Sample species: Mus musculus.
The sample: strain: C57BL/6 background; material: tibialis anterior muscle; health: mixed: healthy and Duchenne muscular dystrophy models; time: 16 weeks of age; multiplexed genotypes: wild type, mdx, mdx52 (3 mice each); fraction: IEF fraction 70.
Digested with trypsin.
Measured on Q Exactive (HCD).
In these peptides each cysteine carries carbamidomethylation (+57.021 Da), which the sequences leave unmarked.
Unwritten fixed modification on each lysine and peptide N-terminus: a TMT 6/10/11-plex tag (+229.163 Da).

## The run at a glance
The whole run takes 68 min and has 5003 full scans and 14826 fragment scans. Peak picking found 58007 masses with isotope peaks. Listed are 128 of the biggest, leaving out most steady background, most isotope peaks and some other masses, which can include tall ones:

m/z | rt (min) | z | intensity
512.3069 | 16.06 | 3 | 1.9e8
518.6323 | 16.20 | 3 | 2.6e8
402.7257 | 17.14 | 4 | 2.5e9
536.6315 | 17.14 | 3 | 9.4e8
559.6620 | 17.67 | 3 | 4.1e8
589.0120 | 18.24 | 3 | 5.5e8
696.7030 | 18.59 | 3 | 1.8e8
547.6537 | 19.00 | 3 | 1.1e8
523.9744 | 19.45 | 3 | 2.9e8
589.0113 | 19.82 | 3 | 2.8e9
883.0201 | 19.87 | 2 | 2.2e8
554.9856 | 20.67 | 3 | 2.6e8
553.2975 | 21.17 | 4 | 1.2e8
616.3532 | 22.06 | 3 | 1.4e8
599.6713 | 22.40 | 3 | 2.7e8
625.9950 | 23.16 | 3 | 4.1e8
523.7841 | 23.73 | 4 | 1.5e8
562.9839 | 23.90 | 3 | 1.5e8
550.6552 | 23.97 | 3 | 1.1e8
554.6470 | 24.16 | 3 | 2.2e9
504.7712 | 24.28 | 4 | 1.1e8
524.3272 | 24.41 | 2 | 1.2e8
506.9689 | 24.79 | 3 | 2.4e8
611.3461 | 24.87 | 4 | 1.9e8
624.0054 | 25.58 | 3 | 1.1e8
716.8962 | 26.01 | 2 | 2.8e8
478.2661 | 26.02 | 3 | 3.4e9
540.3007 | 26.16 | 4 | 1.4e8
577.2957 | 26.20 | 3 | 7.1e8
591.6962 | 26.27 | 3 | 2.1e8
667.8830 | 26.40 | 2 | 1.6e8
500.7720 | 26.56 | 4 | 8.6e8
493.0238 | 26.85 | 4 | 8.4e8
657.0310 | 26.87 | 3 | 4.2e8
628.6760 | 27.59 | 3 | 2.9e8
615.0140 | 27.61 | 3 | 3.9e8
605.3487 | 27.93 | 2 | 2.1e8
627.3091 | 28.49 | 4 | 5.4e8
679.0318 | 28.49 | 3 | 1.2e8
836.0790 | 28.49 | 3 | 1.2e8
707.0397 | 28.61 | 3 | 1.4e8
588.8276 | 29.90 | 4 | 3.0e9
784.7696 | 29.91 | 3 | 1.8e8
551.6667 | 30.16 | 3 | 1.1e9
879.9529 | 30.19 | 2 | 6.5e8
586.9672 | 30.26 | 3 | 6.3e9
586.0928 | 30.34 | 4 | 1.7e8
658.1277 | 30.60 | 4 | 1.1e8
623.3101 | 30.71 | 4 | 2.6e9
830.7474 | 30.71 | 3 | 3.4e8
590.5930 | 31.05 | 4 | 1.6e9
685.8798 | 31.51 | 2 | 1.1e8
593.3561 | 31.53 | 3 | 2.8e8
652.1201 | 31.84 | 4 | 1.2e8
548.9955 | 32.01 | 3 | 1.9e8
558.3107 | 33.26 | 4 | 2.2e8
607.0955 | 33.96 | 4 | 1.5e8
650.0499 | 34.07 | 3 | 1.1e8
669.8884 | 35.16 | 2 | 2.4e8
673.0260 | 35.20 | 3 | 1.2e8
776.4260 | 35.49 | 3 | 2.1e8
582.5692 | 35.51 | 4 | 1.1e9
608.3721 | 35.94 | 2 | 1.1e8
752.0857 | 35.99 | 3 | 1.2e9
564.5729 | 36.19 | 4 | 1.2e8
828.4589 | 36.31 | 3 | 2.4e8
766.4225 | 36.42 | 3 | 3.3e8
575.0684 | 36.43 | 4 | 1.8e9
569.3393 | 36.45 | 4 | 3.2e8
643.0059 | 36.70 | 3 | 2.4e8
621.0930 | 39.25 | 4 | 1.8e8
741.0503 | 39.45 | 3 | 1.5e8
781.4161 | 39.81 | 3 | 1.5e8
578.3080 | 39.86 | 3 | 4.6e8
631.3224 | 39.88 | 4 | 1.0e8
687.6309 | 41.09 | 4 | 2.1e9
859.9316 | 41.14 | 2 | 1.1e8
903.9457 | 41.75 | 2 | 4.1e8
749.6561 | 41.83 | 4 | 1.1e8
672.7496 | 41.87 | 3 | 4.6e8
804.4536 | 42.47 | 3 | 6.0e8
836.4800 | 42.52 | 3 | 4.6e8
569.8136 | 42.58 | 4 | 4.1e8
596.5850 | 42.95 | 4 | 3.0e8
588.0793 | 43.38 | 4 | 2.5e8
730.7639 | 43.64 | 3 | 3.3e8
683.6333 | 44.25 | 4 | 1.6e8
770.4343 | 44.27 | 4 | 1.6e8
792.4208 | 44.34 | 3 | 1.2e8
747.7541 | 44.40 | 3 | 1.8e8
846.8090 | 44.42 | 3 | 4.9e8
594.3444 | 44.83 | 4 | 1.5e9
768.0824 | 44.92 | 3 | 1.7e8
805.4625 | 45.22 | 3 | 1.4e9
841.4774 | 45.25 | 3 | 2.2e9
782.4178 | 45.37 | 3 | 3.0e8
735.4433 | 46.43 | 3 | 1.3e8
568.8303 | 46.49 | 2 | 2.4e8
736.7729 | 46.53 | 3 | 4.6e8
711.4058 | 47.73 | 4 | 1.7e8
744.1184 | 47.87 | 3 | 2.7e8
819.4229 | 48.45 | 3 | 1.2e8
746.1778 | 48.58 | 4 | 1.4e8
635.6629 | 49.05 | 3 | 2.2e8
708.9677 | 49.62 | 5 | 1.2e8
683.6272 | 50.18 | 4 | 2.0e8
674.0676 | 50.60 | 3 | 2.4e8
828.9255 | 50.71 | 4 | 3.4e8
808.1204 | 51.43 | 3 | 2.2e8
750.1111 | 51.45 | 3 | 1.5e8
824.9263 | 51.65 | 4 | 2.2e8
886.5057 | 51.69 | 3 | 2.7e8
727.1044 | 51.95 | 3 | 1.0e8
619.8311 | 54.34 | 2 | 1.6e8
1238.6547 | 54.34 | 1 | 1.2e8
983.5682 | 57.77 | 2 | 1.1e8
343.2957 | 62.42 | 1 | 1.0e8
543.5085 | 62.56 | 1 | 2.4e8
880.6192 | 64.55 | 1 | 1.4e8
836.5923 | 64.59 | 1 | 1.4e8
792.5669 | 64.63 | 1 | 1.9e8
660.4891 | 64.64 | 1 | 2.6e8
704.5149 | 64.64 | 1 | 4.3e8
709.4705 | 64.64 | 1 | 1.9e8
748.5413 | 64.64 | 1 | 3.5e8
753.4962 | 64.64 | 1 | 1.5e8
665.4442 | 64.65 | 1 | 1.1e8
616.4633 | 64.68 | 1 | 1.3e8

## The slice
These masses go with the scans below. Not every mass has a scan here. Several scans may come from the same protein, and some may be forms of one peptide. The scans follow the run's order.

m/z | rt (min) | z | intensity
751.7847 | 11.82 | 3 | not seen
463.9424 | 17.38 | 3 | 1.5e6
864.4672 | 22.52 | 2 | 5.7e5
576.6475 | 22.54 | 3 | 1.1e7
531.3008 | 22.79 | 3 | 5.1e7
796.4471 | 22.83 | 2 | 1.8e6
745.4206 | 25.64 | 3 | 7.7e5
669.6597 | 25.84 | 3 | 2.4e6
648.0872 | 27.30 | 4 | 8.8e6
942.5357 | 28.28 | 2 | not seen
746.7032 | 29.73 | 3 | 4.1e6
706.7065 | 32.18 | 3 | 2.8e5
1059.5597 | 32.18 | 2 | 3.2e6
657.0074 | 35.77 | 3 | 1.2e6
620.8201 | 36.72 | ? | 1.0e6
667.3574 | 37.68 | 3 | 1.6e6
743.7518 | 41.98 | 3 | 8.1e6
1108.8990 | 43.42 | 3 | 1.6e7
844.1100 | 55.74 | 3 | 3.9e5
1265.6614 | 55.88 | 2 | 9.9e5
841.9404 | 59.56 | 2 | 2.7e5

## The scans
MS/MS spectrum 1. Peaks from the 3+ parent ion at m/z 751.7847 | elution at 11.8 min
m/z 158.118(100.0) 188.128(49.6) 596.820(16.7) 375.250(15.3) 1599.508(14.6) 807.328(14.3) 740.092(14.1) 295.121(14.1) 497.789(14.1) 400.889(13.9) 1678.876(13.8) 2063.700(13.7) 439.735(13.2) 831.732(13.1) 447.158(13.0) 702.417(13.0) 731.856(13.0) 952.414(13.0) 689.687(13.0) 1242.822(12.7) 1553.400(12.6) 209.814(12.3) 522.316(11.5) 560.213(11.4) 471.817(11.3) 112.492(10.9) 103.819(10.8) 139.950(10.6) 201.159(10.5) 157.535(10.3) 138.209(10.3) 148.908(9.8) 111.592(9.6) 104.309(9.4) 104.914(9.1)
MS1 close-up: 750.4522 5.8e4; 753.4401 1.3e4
Peak annotations: no ion series assigned
Proposed sequence: no reliable match

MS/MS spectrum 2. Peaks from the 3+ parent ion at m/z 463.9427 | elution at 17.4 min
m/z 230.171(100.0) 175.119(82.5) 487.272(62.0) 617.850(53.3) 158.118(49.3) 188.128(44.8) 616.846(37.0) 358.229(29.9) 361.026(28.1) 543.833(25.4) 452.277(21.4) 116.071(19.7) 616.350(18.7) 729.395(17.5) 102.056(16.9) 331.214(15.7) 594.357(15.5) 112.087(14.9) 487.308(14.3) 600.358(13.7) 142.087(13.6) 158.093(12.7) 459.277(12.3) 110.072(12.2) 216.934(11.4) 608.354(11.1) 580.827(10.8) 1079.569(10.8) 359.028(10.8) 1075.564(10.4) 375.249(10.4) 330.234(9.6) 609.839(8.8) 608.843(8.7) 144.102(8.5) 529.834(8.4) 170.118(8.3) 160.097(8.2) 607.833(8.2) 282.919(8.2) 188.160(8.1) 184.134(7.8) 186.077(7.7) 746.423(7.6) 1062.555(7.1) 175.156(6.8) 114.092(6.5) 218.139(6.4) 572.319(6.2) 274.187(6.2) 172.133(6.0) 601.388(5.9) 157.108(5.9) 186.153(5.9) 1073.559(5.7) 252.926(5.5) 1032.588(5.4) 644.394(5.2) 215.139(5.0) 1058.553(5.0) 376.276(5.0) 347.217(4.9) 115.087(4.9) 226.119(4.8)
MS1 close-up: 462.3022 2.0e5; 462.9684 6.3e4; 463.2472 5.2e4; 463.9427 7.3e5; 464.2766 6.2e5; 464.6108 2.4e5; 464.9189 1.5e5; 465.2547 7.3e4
Peak annotations: y1 +R at 175.119; y3++ +KE at 331.214; y5++ +IE at 452.277; y6 +E at 1032.588; b1 +Q at 358.229; b2 +E at 487.272; b3 +I at 600.358; b4 +E at 729.395; b5++ +K at 543.833; b6++ +E at 608.354; y1-H2O at 157.108; y1-NH3 at 158.093; y3-NH3 at 644.394; a1 at 330.234; a2 at 459.277; EKE internal at 616.350; E immonium at 102.056; R-NH3 immonium at 112.087; whole tag at 230.171
Proposed sequence: QEIEKER [likely] / QELEKER [unlikely]
From: RNA-binding protein 25 (Rbm25, B2RY56) (or a close relative)

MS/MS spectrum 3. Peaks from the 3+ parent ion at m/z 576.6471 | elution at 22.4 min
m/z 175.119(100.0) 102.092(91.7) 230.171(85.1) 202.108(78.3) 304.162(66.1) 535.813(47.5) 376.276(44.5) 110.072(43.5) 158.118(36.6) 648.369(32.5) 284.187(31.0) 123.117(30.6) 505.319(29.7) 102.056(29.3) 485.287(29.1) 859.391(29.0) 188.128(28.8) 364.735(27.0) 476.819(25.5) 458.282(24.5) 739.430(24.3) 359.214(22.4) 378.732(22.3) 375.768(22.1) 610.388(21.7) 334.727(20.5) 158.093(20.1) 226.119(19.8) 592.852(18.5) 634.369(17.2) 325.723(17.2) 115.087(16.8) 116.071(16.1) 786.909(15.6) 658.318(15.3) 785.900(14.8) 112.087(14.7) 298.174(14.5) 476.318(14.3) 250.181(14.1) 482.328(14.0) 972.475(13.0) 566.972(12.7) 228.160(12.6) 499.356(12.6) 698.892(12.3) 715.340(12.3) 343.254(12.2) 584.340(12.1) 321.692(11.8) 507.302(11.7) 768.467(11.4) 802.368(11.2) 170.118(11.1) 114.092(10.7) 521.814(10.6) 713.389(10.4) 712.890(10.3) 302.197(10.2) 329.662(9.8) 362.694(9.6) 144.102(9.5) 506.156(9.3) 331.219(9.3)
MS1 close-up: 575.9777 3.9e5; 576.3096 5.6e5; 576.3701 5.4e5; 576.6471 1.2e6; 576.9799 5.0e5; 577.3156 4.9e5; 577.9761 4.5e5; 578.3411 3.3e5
Peak annotations: y1 +R at 175.119; y2 +E at 304.162; y5 +PQE at 658.318; y5++ at 329.662; y6 +G at 715.340; y7 +S at 802.368; y8 +G at 859.391; y9 +L at 972.475; b1 +L at 343.254; b2 +R at 499.356; b2++ at 250.181; b4++ +QE at 378.732; b7++ +LGS at 507.302; b8++ +G at 535.813; b9++ +P at 584.340; b10++ +Q at 648.369; b11++ +E at 712.890; y1-NH3 at 158.093; b2-NH3 at 482.328; b3-NH3 at 610.388; b4-NH3 at 739.430; E immonium at 102.056; R-NH3 immonium at 112.087; whole tag at 230.171; b11++ 13C at 713.389
Proposed sequence: LRQELGSGPQEER [confident]
From: Rab-interacting lysosomal protein (Rilp, Q5ND29)

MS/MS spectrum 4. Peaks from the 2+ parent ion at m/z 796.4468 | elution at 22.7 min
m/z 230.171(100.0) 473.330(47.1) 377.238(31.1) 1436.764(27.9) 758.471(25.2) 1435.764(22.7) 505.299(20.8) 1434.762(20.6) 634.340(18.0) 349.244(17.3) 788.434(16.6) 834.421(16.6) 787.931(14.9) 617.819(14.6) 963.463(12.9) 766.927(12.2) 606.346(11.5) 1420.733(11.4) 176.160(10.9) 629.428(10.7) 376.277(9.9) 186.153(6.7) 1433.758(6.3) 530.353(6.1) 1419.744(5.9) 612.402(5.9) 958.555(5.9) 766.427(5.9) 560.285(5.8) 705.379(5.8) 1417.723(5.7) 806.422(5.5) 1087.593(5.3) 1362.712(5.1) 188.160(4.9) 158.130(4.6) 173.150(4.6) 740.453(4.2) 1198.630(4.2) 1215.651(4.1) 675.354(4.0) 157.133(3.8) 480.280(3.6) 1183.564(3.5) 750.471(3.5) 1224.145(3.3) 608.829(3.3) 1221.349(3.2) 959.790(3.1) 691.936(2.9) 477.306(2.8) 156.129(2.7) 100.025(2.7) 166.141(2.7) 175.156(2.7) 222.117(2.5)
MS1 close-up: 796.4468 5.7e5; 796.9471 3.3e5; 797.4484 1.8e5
Peak annotations: y1 +K at 376.277; y2 +P at 473.330; y3 +R at 629.428; y4 +E at 758.471; y6 +AE at 958.555; y7 +E at 1087.593; y8 +Q at 1215.651; b1 +F at 377.238; b2 +Q at 505.299; b3 +E at 634.340; b4 +A at 705.379; b5 +E at 834.421; b6 +E at 963.463; b7++ +R at 560.285; y3-NH3 at 612.402; y4-H2O at 740.453; y8-NH3 at 1198.630; a1 at 349.244; a2 at 477.306; a3 at 606.346; a5 at 806.422; p-NH3++ at 787.931; whole tag at 230.171; p-NH3++ 13C at 788.434
Proposed sequence: FQEAEERPK [confident]
From: Heat shock protein 105 kDa (Hsph1, Q61699)

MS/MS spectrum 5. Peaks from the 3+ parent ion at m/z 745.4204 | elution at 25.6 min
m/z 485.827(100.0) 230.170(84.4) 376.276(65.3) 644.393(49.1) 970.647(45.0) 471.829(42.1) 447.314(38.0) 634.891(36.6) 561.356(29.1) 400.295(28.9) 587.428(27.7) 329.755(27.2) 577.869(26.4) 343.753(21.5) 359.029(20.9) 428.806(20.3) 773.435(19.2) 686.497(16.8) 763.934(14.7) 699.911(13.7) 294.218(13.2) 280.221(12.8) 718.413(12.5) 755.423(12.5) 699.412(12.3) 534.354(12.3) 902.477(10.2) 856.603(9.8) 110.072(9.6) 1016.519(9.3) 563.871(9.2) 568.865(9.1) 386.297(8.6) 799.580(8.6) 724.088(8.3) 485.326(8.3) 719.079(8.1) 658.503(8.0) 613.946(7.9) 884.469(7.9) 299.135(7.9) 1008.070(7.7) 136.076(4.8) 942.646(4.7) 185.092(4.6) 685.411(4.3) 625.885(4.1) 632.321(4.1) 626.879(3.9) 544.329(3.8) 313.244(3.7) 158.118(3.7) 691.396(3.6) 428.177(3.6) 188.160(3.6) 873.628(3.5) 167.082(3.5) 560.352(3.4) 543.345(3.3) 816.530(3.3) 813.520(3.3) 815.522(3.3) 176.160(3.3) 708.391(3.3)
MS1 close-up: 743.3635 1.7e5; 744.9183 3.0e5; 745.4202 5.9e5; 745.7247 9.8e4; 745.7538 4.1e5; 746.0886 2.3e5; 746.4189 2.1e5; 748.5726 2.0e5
Peak annotations: y1 +K at 376.276; y2 +A at 447.314; y3 +N at 561.356; y4 +M(+15.99) at 708.391; b1 +K at 587.428; b1++ at 294.218; b2 +V at 686.497; b2++ at 343.753; b3 +L at 799.580; b3++ at 400.295; b4 +G at 856.603; b4++ at 428.806; b5 +N at 970.647; b5++ at 485.827; b6++ +P at 534.354; b7++ +S at 577.869; b8++ +N at 634.891; b9++ +E at 699.412; b10++ +E at 763.934; y3-H2O at 543.345; y3-NH3 at 544.329; y4-CH4SO at 644.393; y5-CH4SO at 773.435; y6-CH4SO at 902.477; y7-CH4SO at 1016.519; b7-H2O++ at 568.865; b8-H2O++ at 625.885; b10-NH3++ at 755.423; a2 at 658.503; a5 at 942.646; p-CH4SO+++ at 724.088; PS-H2O internal at 167.082; PS internal at 185.092; NPS internal at 299.135; PSNE internal at 428.177; whole tag at 230.170; b9++ 13C at 699.911
Proposed sequence: KVLGNPSNEEM(+15.99)NAK [confident]
From: Myosin light chain 1/3, skeletal muscle isoform (Myl1, P05977)

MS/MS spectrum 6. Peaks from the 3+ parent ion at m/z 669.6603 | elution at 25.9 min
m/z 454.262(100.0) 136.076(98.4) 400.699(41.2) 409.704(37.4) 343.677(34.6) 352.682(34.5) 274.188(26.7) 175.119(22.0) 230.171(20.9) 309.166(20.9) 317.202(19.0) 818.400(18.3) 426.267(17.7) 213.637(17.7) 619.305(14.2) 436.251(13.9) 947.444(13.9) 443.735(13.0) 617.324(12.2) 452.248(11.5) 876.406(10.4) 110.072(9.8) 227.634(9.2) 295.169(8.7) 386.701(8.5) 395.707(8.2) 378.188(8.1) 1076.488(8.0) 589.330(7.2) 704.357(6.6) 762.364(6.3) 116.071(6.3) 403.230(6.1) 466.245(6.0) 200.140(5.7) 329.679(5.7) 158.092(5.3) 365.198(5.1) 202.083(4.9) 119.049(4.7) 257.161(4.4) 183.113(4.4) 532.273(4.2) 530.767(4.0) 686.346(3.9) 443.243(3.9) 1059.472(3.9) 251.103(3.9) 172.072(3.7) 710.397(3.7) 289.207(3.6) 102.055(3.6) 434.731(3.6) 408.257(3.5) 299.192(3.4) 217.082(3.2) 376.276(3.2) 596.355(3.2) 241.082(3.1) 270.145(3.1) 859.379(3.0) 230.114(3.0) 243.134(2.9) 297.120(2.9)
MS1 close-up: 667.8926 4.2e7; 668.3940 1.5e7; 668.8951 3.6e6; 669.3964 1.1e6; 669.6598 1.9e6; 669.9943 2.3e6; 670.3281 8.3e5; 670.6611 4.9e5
Peak annotations: y1 +R at 175.119; y2 +V at 274.188; y3 +E at 403.230; y4 +E at 532.273; y5 +S at 619.305; y6 +E(+14.02) at 762.364; y7 +N at 876.406; y8 +A at 947.444; y9 +E at 1076.488; b1 +S at 317.202; b2 +H at 454.262; b2++ at 227.634; b3 +Y at 617.324; b3++ at 309.166; b4 +S at 704.357; b4++ at 352.682; b5 +N at 818.400; b5++ at 409.704; b6++ +I at 466.245; b7++ +E at 530.767; y1-NH3 at 158.092; y2-NH3 at 257.161; y7-NH3 at 859.379; b2-H2O at 436.251; b4-H2O at 686.346; b4-H2O++ at 343.677; b5-H2O++ at 400.699; a1 at 289.207; a2 at 426.267; a3 at 589.330; SN internal at 202.083; SE internal at 217.082; IE internal at 243.134; YS internal at 251.103; E immonium at 102.055; H immonium at 110.072; Y immonium at 136.076; whole tag at 230.171
Proposed sequence: SHYSNIEANE(+14.02)SEEVR [probable]
From: Calpain small subunit 1 (Capns1, O88456)

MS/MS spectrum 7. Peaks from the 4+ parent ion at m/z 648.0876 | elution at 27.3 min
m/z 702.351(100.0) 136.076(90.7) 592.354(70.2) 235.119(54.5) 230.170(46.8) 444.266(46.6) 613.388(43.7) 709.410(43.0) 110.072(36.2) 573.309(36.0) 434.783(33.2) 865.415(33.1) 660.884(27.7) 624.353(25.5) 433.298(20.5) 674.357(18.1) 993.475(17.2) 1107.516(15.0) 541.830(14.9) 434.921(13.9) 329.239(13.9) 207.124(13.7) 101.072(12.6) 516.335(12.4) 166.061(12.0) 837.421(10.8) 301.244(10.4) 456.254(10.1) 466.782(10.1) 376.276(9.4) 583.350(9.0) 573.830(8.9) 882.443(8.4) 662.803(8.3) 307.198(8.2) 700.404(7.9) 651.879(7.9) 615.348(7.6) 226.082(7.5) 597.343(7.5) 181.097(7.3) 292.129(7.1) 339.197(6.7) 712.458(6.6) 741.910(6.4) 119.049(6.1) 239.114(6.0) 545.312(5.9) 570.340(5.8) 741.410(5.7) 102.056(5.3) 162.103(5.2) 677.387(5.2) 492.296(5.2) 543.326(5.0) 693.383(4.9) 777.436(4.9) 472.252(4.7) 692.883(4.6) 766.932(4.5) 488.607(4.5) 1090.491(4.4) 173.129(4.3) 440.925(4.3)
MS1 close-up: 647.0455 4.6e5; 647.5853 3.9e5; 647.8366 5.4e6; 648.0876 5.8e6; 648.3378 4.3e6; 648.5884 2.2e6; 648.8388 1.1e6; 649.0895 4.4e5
Peak annotations: y1 +K at 376.276; y2 +G at 433.298; y4 +PM(+15.99) at 677.387; y4++ at 339.197; y6++ +RV at 466.782; y8++ +VD at 573.830; y9++ +T at 624.353; y10++ +H at 692.883; y11++ +P at 741.410; b1 +V at 329.239; b2 +D at 444.266; b3 +E at 573.309; b4 +E at 702.351; b5 +Y at 865.415; b6 +Q at 993.475; b7 +N at 1107.516; y3-CH4SO at 516.335; y4-CH4SO at 613.388; y4-CH4SO++ at 307.198; y5-CH4SO at 712.458; y6-CH4SO++ at 434.783; y8-CH4SO++ at 541.830; y9-CH4SO++ at 592.354; y9-H2O++ at 615.348; y10-CH4SO++ at 660.884; y11-CH4SO++ at 709.410; b7-NH3 at 1090.491; b9-NH3++ at 662.803; a1 at 301.244; a3 at 545.312; a4 at 674.357; a5 at 837.421; PH-CO internal at 207.124; PH internal at 235.119; HT internal at 239.114; YQ internal at 292.129; TVDR internal at 472.252; Q immonium at 101.072; E immonium at 102.056; H immonium at 110.072; Y immonium at 136.076; whole tag at 230.170; y10++ 13C at 693.383; y11++ 13C at 741.910
Proposed sequence: VDEEYQNPHTVDRVPM(+15.99)GK selected as M+1 [probable] / VDEEYQNPHTVDRVP(+15.99)MGK selected as M+1 [unlikely]
From: Phosphorylase b kinase regulatory subunit alpha, skeletal muscle isoform (Phka1, P18826)

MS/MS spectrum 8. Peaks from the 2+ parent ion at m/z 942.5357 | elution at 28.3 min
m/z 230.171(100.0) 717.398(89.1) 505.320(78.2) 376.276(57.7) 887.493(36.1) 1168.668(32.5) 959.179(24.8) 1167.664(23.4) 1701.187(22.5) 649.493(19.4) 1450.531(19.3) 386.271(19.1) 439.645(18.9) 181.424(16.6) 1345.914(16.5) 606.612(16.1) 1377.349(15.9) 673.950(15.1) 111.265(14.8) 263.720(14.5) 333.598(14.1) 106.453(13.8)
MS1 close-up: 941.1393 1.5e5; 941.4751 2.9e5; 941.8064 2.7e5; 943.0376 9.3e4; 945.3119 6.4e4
Peak annotations: y1 +K at 376.276; y2 +E at 505.320; y4 +PD at 717.398; b1 +R at 386.271; b8 at 1167.664; whole tag at 230.171; b8 13C at 1168.668
Proposed sequence: RPQVTLQDPDEK [probable]
From: NADH-cytochrome b5 reductase 1 (Cyb5r1, Q9DB73)

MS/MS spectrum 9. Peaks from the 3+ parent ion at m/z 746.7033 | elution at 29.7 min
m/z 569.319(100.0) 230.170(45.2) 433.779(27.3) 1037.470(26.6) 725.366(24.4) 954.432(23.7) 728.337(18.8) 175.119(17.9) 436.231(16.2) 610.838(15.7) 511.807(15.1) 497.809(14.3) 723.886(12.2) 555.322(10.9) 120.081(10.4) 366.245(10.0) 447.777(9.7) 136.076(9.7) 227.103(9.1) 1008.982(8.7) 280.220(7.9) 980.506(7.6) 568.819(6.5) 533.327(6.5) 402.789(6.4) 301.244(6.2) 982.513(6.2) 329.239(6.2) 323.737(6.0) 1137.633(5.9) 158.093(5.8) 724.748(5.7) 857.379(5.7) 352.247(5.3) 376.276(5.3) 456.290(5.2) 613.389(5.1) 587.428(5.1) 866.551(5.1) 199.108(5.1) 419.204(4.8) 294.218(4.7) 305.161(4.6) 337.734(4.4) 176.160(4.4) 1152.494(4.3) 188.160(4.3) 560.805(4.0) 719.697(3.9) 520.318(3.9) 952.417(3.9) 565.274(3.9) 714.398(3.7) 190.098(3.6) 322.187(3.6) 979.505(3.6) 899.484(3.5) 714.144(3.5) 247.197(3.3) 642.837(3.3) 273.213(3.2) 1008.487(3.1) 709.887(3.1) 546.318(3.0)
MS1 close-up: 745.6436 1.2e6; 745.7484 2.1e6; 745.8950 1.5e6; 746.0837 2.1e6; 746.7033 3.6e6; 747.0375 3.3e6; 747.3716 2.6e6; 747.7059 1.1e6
Peak annotations: y1 +R at 175.119; y2 +F at 322.187; y3 +N at 436.231; y4 +E at 565.274; y5 +Y at 728.337; y6 +E at 857.379; y7 +P at 954.432; b1 +K at 587.428; b1++ at 294.218; b2++ +S at 337.734; b3++ +G at 366.245; b4++ +Y at 447.777; b5++ +Q at 511.807; b6 +D at 1137.633; b6++ at 569.319; b7++ +M(+15.99) at 642.837; y1-NH3 at 158.093; y2-NH3 at 305.161; y3-NH3 at 419.204; y8-CH4SO at 1037.470; y9-CH4SO at 1152.494; b6-NH3++ at 560.805; p-CH4SO+++ at 725.366; PE-CO internal at 199.108; PE internal at 227.103; F immonium at 120.081; Y immonium at 136.076; whole tag at 230.170
Proposed sequence: KSGYQDM(+15.99)PEYENFR [confident]
From: Protein transport protein Sec23A (Sec23a, Q01405)

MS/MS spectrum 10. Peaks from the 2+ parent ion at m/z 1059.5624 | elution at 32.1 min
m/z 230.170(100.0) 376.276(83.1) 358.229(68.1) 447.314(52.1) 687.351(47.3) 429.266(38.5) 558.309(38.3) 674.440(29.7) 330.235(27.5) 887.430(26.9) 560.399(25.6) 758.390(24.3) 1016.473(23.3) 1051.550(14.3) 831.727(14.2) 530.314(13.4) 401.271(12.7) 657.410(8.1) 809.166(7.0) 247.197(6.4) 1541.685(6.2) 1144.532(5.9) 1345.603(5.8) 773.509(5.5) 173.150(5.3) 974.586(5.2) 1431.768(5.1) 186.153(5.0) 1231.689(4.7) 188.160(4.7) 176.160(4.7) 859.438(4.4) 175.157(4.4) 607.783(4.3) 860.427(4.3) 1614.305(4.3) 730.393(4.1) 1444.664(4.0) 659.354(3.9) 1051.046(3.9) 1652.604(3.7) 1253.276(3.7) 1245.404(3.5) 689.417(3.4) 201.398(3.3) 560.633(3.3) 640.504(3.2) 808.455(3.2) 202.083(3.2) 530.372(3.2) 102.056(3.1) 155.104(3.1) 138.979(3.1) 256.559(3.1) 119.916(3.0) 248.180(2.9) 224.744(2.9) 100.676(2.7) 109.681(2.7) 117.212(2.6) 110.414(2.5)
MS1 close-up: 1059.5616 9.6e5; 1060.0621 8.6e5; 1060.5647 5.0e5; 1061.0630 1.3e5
Peak annotations: y1 +K at 376.276; y2 +A at 447.314; y3 +L at 560.399; y4 +N at 674.440; y5 +V at 773.509; y7 +SN at 974.586; y9 +EQ at 1231.689; y11 +AE at 1431.768; b1 +Q at 358.229; b2 +A at 429.266; b3 +E at 558.309; b4 +E at 687.351; b5 +A at 758.390; b6 +E at 887.430; b7 +E at 1016.473; b8 +Q at 1144.532; b10 +SN at 1345.603; b11 +V at 1444.664; y4-NH3 at 657.410; b12-NH3 at 1541.685; a1 at 330.235; a2 at 401.271; a3 at 530.314; a4 at 659.354; a5 at 730.393; a6 at 859.438; p-NH3++ at 1051.046; SN internal at 202.083; E immonium at 102.056; whole tag at 230.170
Proposed sequence: QAEEAEEQSNVNLAK [confident]
From: Myosin-4 (Myh4, Q5SX39) (or a close relative)

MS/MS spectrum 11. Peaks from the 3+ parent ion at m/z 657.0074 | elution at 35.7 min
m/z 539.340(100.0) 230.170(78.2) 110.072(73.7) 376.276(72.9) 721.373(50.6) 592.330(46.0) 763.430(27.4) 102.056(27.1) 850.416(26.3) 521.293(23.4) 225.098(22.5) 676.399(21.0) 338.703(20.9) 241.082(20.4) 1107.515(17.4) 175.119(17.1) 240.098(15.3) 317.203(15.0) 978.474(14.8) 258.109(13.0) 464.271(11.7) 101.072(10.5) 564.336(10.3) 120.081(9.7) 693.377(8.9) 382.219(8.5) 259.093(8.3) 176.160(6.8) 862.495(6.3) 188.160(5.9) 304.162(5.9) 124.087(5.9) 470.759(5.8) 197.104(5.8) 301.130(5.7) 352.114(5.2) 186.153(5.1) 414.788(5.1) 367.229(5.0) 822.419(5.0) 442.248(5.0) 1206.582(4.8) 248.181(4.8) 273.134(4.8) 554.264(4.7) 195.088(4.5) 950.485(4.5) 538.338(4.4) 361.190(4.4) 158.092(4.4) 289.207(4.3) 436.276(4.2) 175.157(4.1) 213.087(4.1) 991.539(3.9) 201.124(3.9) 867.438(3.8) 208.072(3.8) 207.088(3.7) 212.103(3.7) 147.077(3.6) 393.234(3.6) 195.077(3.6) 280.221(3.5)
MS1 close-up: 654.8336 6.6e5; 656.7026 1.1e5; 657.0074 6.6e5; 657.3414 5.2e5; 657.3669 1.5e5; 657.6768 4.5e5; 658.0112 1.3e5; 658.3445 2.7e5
Peak annotations: y1 +K at 376.276; y2 +Y at 539.340; y3 +H at 676.399; y3++ at 338.703; y4 +S at 763.430; y4++ at 382.219; y5 +V at 862.495; y6 +E at 991.539; b1 +S at 317.203; b2 +F at 464.271; b3 +G at 521.293; b4 +A at 592.330; b5 +E at 721.373; b6 +E at 850.416; b7 +Q at 978.474; b8 +E at 1107.515; b9 +V at 1206.582; a1 at 289.207; a2 at 436.276; a4 at 564.336; a5 at 693.377; a6 at 822.419; a7 at 950.485; SH-CO internal at 197.104; SH-H2O internal at 207.088; SH internal at 225.098; EQ-H2O internal at 240.098; EE-H2O internal at 241.082; EQ internal at 258.109; EE internal at 259.093; HY-CO internal at 273.134; HY internal at 301.130; Q immonium at 101.072; E immonium at 102.056; H immonium at 110.072; F immonium at 120.081; whole tag at 230.170
Proposed sequence: SFGAEEQEVSHYK [confident]
From: Antigen peptide transporter 2 (Tap2, P36371)

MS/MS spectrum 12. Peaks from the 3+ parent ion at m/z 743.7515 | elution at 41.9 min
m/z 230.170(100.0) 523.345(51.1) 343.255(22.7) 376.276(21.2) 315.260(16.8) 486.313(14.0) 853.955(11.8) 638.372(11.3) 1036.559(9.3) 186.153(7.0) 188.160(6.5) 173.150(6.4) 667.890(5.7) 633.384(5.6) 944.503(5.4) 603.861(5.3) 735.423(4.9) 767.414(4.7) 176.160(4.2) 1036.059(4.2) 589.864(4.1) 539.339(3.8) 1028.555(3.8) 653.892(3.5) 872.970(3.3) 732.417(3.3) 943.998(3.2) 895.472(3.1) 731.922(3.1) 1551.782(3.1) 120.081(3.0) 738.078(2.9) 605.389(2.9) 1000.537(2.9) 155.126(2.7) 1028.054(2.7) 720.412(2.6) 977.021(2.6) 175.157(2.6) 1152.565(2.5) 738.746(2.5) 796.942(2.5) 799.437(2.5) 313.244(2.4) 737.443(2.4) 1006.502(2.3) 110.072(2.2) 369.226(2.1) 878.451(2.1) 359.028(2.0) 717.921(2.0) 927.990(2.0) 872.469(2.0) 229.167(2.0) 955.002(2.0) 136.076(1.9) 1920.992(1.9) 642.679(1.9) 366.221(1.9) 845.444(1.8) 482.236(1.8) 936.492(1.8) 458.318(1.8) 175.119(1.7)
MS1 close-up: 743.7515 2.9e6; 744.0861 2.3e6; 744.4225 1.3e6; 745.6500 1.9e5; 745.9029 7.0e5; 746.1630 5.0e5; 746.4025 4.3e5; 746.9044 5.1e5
Peak annotations: y1 +K at 376.276; y2 +F at 523.345; y3 +D at 638.372; y4 +E at 767.414; y5 +Q at 895.472; y7 +EQ at 1152.565; y10++ +FSK at 872.469; y11++ +E(+14.02) at 943.998; b1 +I at 343.255; b2 +E(+14.02) at 486.313; b3 +F at 633.384; b4 +S at 720.412; b5++ +K at 539.339; b6++ +E at 603.861; b7++ +Q at 667.890; b8++ +Q at 731.922; b10++ +ED at 853.955; y5-NH3 at 878.451; y6-NH3 at 1006.502; b10-NH3++ at 845.444; a1 at 315.260; a2 at 458.318; a3 at 605.389; p-NH3+++ at 738.078; E(+14.02)FSK internal at 735.423; F immonium at 120.081; whole tag at 230.170; b8++ 13C at 732.417; y10++ 13C at 872.970; y11++ 13C at 944.503
Proposed sequence: IE(+14.02)FSKEQQEDFK [probable]
From: Myosin light chain 1/3, skeletal muscle isoform (Myl1, P05977)

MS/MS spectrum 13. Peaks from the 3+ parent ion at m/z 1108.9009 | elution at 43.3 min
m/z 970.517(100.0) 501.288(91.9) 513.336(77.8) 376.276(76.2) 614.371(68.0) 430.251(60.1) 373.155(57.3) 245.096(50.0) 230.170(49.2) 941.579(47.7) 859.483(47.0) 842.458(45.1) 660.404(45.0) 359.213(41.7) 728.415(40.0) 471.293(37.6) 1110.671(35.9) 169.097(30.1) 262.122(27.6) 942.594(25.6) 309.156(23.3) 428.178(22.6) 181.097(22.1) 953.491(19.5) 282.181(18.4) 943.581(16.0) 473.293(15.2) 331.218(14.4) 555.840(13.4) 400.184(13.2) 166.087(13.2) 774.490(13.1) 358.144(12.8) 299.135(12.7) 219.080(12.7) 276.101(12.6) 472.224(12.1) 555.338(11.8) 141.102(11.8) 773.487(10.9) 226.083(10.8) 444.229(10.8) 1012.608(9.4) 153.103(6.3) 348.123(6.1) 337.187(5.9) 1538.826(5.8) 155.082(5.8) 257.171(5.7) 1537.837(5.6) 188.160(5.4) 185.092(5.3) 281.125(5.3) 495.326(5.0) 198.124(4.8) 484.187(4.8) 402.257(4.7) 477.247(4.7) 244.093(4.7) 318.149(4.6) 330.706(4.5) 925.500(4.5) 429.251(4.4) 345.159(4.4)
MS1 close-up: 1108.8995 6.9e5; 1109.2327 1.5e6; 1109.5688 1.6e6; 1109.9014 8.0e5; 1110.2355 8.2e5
Peak annotations: y1 +K at 376.276; y2 +H at 513.336; y2++ at 257.171; y3 +F at 660.404; y3++ at 330.706; y4 +L at 773.487; y6 +PA at 941.579; y6++ at 471.293; y7 +A at 1012.608; y8++ +P at 555.338; b1 +E at 359.213; b2 +A at 430.251; b3 +A at 501.288; b4 +L at 614.371; b5 +N at 728.415; b6 +N at 842.458; b7 +Q at 970.517; y2-H2O at 495.326; b7-NH3 at 953.491; a1 at 331.218; a2 at 402.257; a3 at 473.293; PA-CO internal at 141.102; PA internal at 169.097; PS internal at 185.092; M(+15.99)A internal at 219.080; NE-H2O internal at 226.083; NE internal at 244.093; PM(+15.99) internal at 245.096; M(+15.99)Q internal at 276.101; PSN-H2O internal at 281.125; PAL internal at 282.181; PSN internal at 299.135; VM(+15.99)A internal at 318.149; PAPA internal at 337.187; M(+15.99)AE internal at 348.123; QPM(+15.99) internal at 373.155; EPSN internal at 428.178; PALF internal at 429.251; PM(+15.99)QV internal at 472.224; whole tag at 230.170; y8++ 13C at 555.840
Proposed sequence: EAALNNQPM(+15.99)QVM(+15.99)AEPSNEPAPALFHK [confident]
From: Histone-lysine N-methyltransferase Smyd1 (Smyd1, P97443)

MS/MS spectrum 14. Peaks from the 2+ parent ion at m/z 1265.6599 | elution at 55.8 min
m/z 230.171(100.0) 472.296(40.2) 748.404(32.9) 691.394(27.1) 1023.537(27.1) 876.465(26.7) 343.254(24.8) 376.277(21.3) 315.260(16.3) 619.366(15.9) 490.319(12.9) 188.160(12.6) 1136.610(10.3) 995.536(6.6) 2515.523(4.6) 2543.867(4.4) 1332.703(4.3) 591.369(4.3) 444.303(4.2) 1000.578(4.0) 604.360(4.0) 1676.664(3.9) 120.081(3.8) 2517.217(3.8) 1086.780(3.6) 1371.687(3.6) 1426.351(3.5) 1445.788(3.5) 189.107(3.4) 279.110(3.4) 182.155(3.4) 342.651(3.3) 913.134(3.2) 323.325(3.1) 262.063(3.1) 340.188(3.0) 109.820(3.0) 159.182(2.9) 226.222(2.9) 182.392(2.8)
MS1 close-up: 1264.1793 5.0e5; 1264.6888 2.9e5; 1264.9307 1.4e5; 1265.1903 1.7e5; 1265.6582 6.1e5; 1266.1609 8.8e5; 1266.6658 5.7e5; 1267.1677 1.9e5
Peak annotations: y1 +K at 376.277; y2 +N at 490.319; y3 +N at 604.360; y4 +S at 691.394; b1 +I at 343.254; b2 +E at 472.296; b3 +F at 619.366; b4 +E at 748.404; b5 +Q at 876.465; b6 +F at 1023.537; b7 +L at 1136.610; a1 at 315.260; a2 at 444.303; a3 at 591.369; a6 at 995.536; F immonium at 120.081; whole tag at 230.171
Proposed sequence: IEFEQFLPM(+15.99)M(+15.99)QAISNNK [confident]
From: Myosin light chain 1/3, skeletal muscle isoform (Myl1, P05977)

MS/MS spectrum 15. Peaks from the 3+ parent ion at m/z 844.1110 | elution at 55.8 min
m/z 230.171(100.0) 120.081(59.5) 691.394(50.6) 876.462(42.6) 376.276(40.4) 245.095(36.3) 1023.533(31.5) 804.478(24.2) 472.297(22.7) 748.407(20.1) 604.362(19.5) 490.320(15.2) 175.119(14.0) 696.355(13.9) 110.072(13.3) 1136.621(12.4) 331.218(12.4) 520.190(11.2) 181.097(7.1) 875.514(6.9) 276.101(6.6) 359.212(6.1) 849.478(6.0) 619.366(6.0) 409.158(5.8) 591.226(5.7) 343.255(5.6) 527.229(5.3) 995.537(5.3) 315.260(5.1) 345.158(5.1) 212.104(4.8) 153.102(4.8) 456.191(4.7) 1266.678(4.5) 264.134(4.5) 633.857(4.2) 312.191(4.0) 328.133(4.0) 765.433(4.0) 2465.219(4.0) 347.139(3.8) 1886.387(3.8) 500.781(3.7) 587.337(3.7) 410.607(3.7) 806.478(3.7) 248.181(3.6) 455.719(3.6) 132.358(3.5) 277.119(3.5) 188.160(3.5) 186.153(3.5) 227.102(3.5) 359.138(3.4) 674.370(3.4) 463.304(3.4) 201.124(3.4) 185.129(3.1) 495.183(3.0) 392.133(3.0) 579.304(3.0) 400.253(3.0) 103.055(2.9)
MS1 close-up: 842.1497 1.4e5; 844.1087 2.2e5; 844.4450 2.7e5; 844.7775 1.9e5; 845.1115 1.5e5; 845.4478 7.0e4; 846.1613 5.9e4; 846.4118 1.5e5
The same neutral mass as scan 14, at another charge and at about the same time. Recurring here: that scan's b4, b5, b6, b7, y1, y2, y3 and y4.
Peak annotations: y1 +K at 376.276; y2 +N at 490.320; y3 +N at 604.362; y4 +S at 691.394; y5 +I at 804.478; y6 +A at 875.514; b1 +I at 343.255; b2 +E at 472.297; b3 +F at 619.366; b4 +E at 748.407; b5 +Q at 876.462; b6 +F at 1023.533; b7 +L at 1136.621; y3-NH3 at 587.337; y4-NH3 at 674.370; a1 at 315.260; a6 at 995.537; AI internal at 185.129; IS internal at 201.124; PM(+15.99) internal at 245.095; M(+15.99)Q internal at 276.101; EF internal at 277.119; M(+15.99)QA internal at 347.139; PM(+15.99)M(+15.99) internal at 392.133; PM(+15.99)M(+15.99)Q internal at 520.190; PM(+15.99)M(+15.99)QA internal at 591.226; F immonium at 120.081; whole tag at 230.171
Proposed sequence: IEFEQFLPM(+15.99)M(+15.99)QAISNNK [confident]
From: Myosin light chain 1/3, skeletal muscle isoform (Myl1, P05977)

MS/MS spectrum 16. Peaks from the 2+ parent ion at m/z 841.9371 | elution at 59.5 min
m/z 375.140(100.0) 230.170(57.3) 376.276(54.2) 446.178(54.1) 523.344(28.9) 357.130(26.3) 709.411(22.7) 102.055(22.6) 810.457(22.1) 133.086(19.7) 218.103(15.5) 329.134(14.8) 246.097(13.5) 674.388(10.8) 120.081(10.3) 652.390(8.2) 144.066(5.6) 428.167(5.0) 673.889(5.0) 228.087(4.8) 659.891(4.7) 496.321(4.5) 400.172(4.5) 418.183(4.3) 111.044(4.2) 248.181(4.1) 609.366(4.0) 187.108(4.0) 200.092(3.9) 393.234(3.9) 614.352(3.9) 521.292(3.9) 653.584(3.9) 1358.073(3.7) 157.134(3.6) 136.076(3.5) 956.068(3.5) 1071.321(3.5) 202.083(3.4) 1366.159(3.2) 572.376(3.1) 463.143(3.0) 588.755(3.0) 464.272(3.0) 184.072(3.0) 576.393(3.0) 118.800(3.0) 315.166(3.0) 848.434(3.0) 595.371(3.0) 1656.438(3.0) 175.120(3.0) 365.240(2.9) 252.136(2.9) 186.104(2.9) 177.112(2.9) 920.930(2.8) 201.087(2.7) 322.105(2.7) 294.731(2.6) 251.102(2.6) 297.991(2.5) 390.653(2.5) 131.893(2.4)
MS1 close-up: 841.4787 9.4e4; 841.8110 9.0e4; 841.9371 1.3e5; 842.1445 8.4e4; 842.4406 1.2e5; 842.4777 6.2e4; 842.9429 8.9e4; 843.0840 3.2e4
Peak annotations: no ion series assigned
Proposed sequence: unidentified

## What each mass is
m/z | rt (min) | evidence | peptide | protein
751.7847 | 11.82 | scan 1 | unknown | -
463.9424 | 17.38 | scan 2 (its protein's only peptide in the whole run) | QEIEKER (I or L uncertain) | Rbm25 (or a close relative) (rests on one peptide)
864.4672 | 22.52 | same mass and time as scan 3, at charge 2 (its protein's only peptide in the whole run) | LRQELGSGPQEER | Rilp (rests on one peptide)
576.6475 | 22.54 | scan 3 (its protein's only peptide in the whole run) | LRQELGSGPQEER | Rilp (rests on one peptide)
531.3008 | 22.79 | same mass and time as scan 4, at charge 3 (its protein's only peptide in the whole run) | FQEAEERPK | Hsph1 (rests on one peptide)
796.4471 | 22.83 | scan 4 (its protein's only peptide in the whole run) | FQEAEERPK | Hsph1 (rests on one peptide)
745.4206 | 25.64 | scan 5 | KVLGNPSNEEM(+15.99)NAK | Myl1
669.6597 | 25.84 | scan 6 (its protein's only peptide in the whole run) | SHYSNIEANE(+14.02)SEEVR | Capns1 (rests on one peptide)
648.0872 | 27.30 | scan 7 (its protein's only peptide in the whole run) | VDEEYQNPHTVDRVPM(+15.99)GK selected as M+1 (site uncertain) | Phka1 (rests on one peptide)
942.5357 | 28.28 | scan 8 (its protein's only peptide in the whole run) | RPQVTLQDPDEK | Cyb5r1 (rests on one peptide)
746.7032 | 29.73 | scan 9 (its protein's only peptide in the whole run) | KSGYQDM(+15.99)PEYENFR | Sec23a (rests on one peptide)
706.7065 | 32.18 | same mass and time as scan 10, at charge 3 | QAEEAEEQSNVNLAK | Myh4 (or a close relative)
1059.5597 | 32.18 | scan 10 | QAEEAEEQSNVNLAK | Myh4 (or a close relative)
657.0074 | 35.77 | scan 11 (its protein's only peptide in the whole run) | SFGAEEQEVSHYK | Tap2 (rests on one peptide)
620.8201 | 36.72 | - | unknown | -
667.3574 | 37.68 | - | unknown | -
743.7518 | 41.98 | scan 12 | IE(+14.02)FSKEQQEDFK | Myl1
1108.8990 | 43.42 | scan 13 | EAALNNQPM(+15.99)QVM(+15.99)AEPSNEPAPALFHK | Smyd1
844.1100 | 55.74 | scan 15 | IEFEQFLPM(+15.99)M(+15.99)QAISNNK | Myl1
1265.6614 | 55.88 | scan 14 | IEFEQFLPM(+15.99)M(+15.99)QAISNNK | Myl1
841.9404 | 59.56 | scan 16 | unknown | -

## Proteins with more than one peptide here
- Scans 5, 12, 14 and 15: 3 peptides of Myosin light chain 1/3, skeletal muscle isoform (Myl1, P05977). These scans cover residues 39-50, 87-100 and 102-118 of its 188 residues.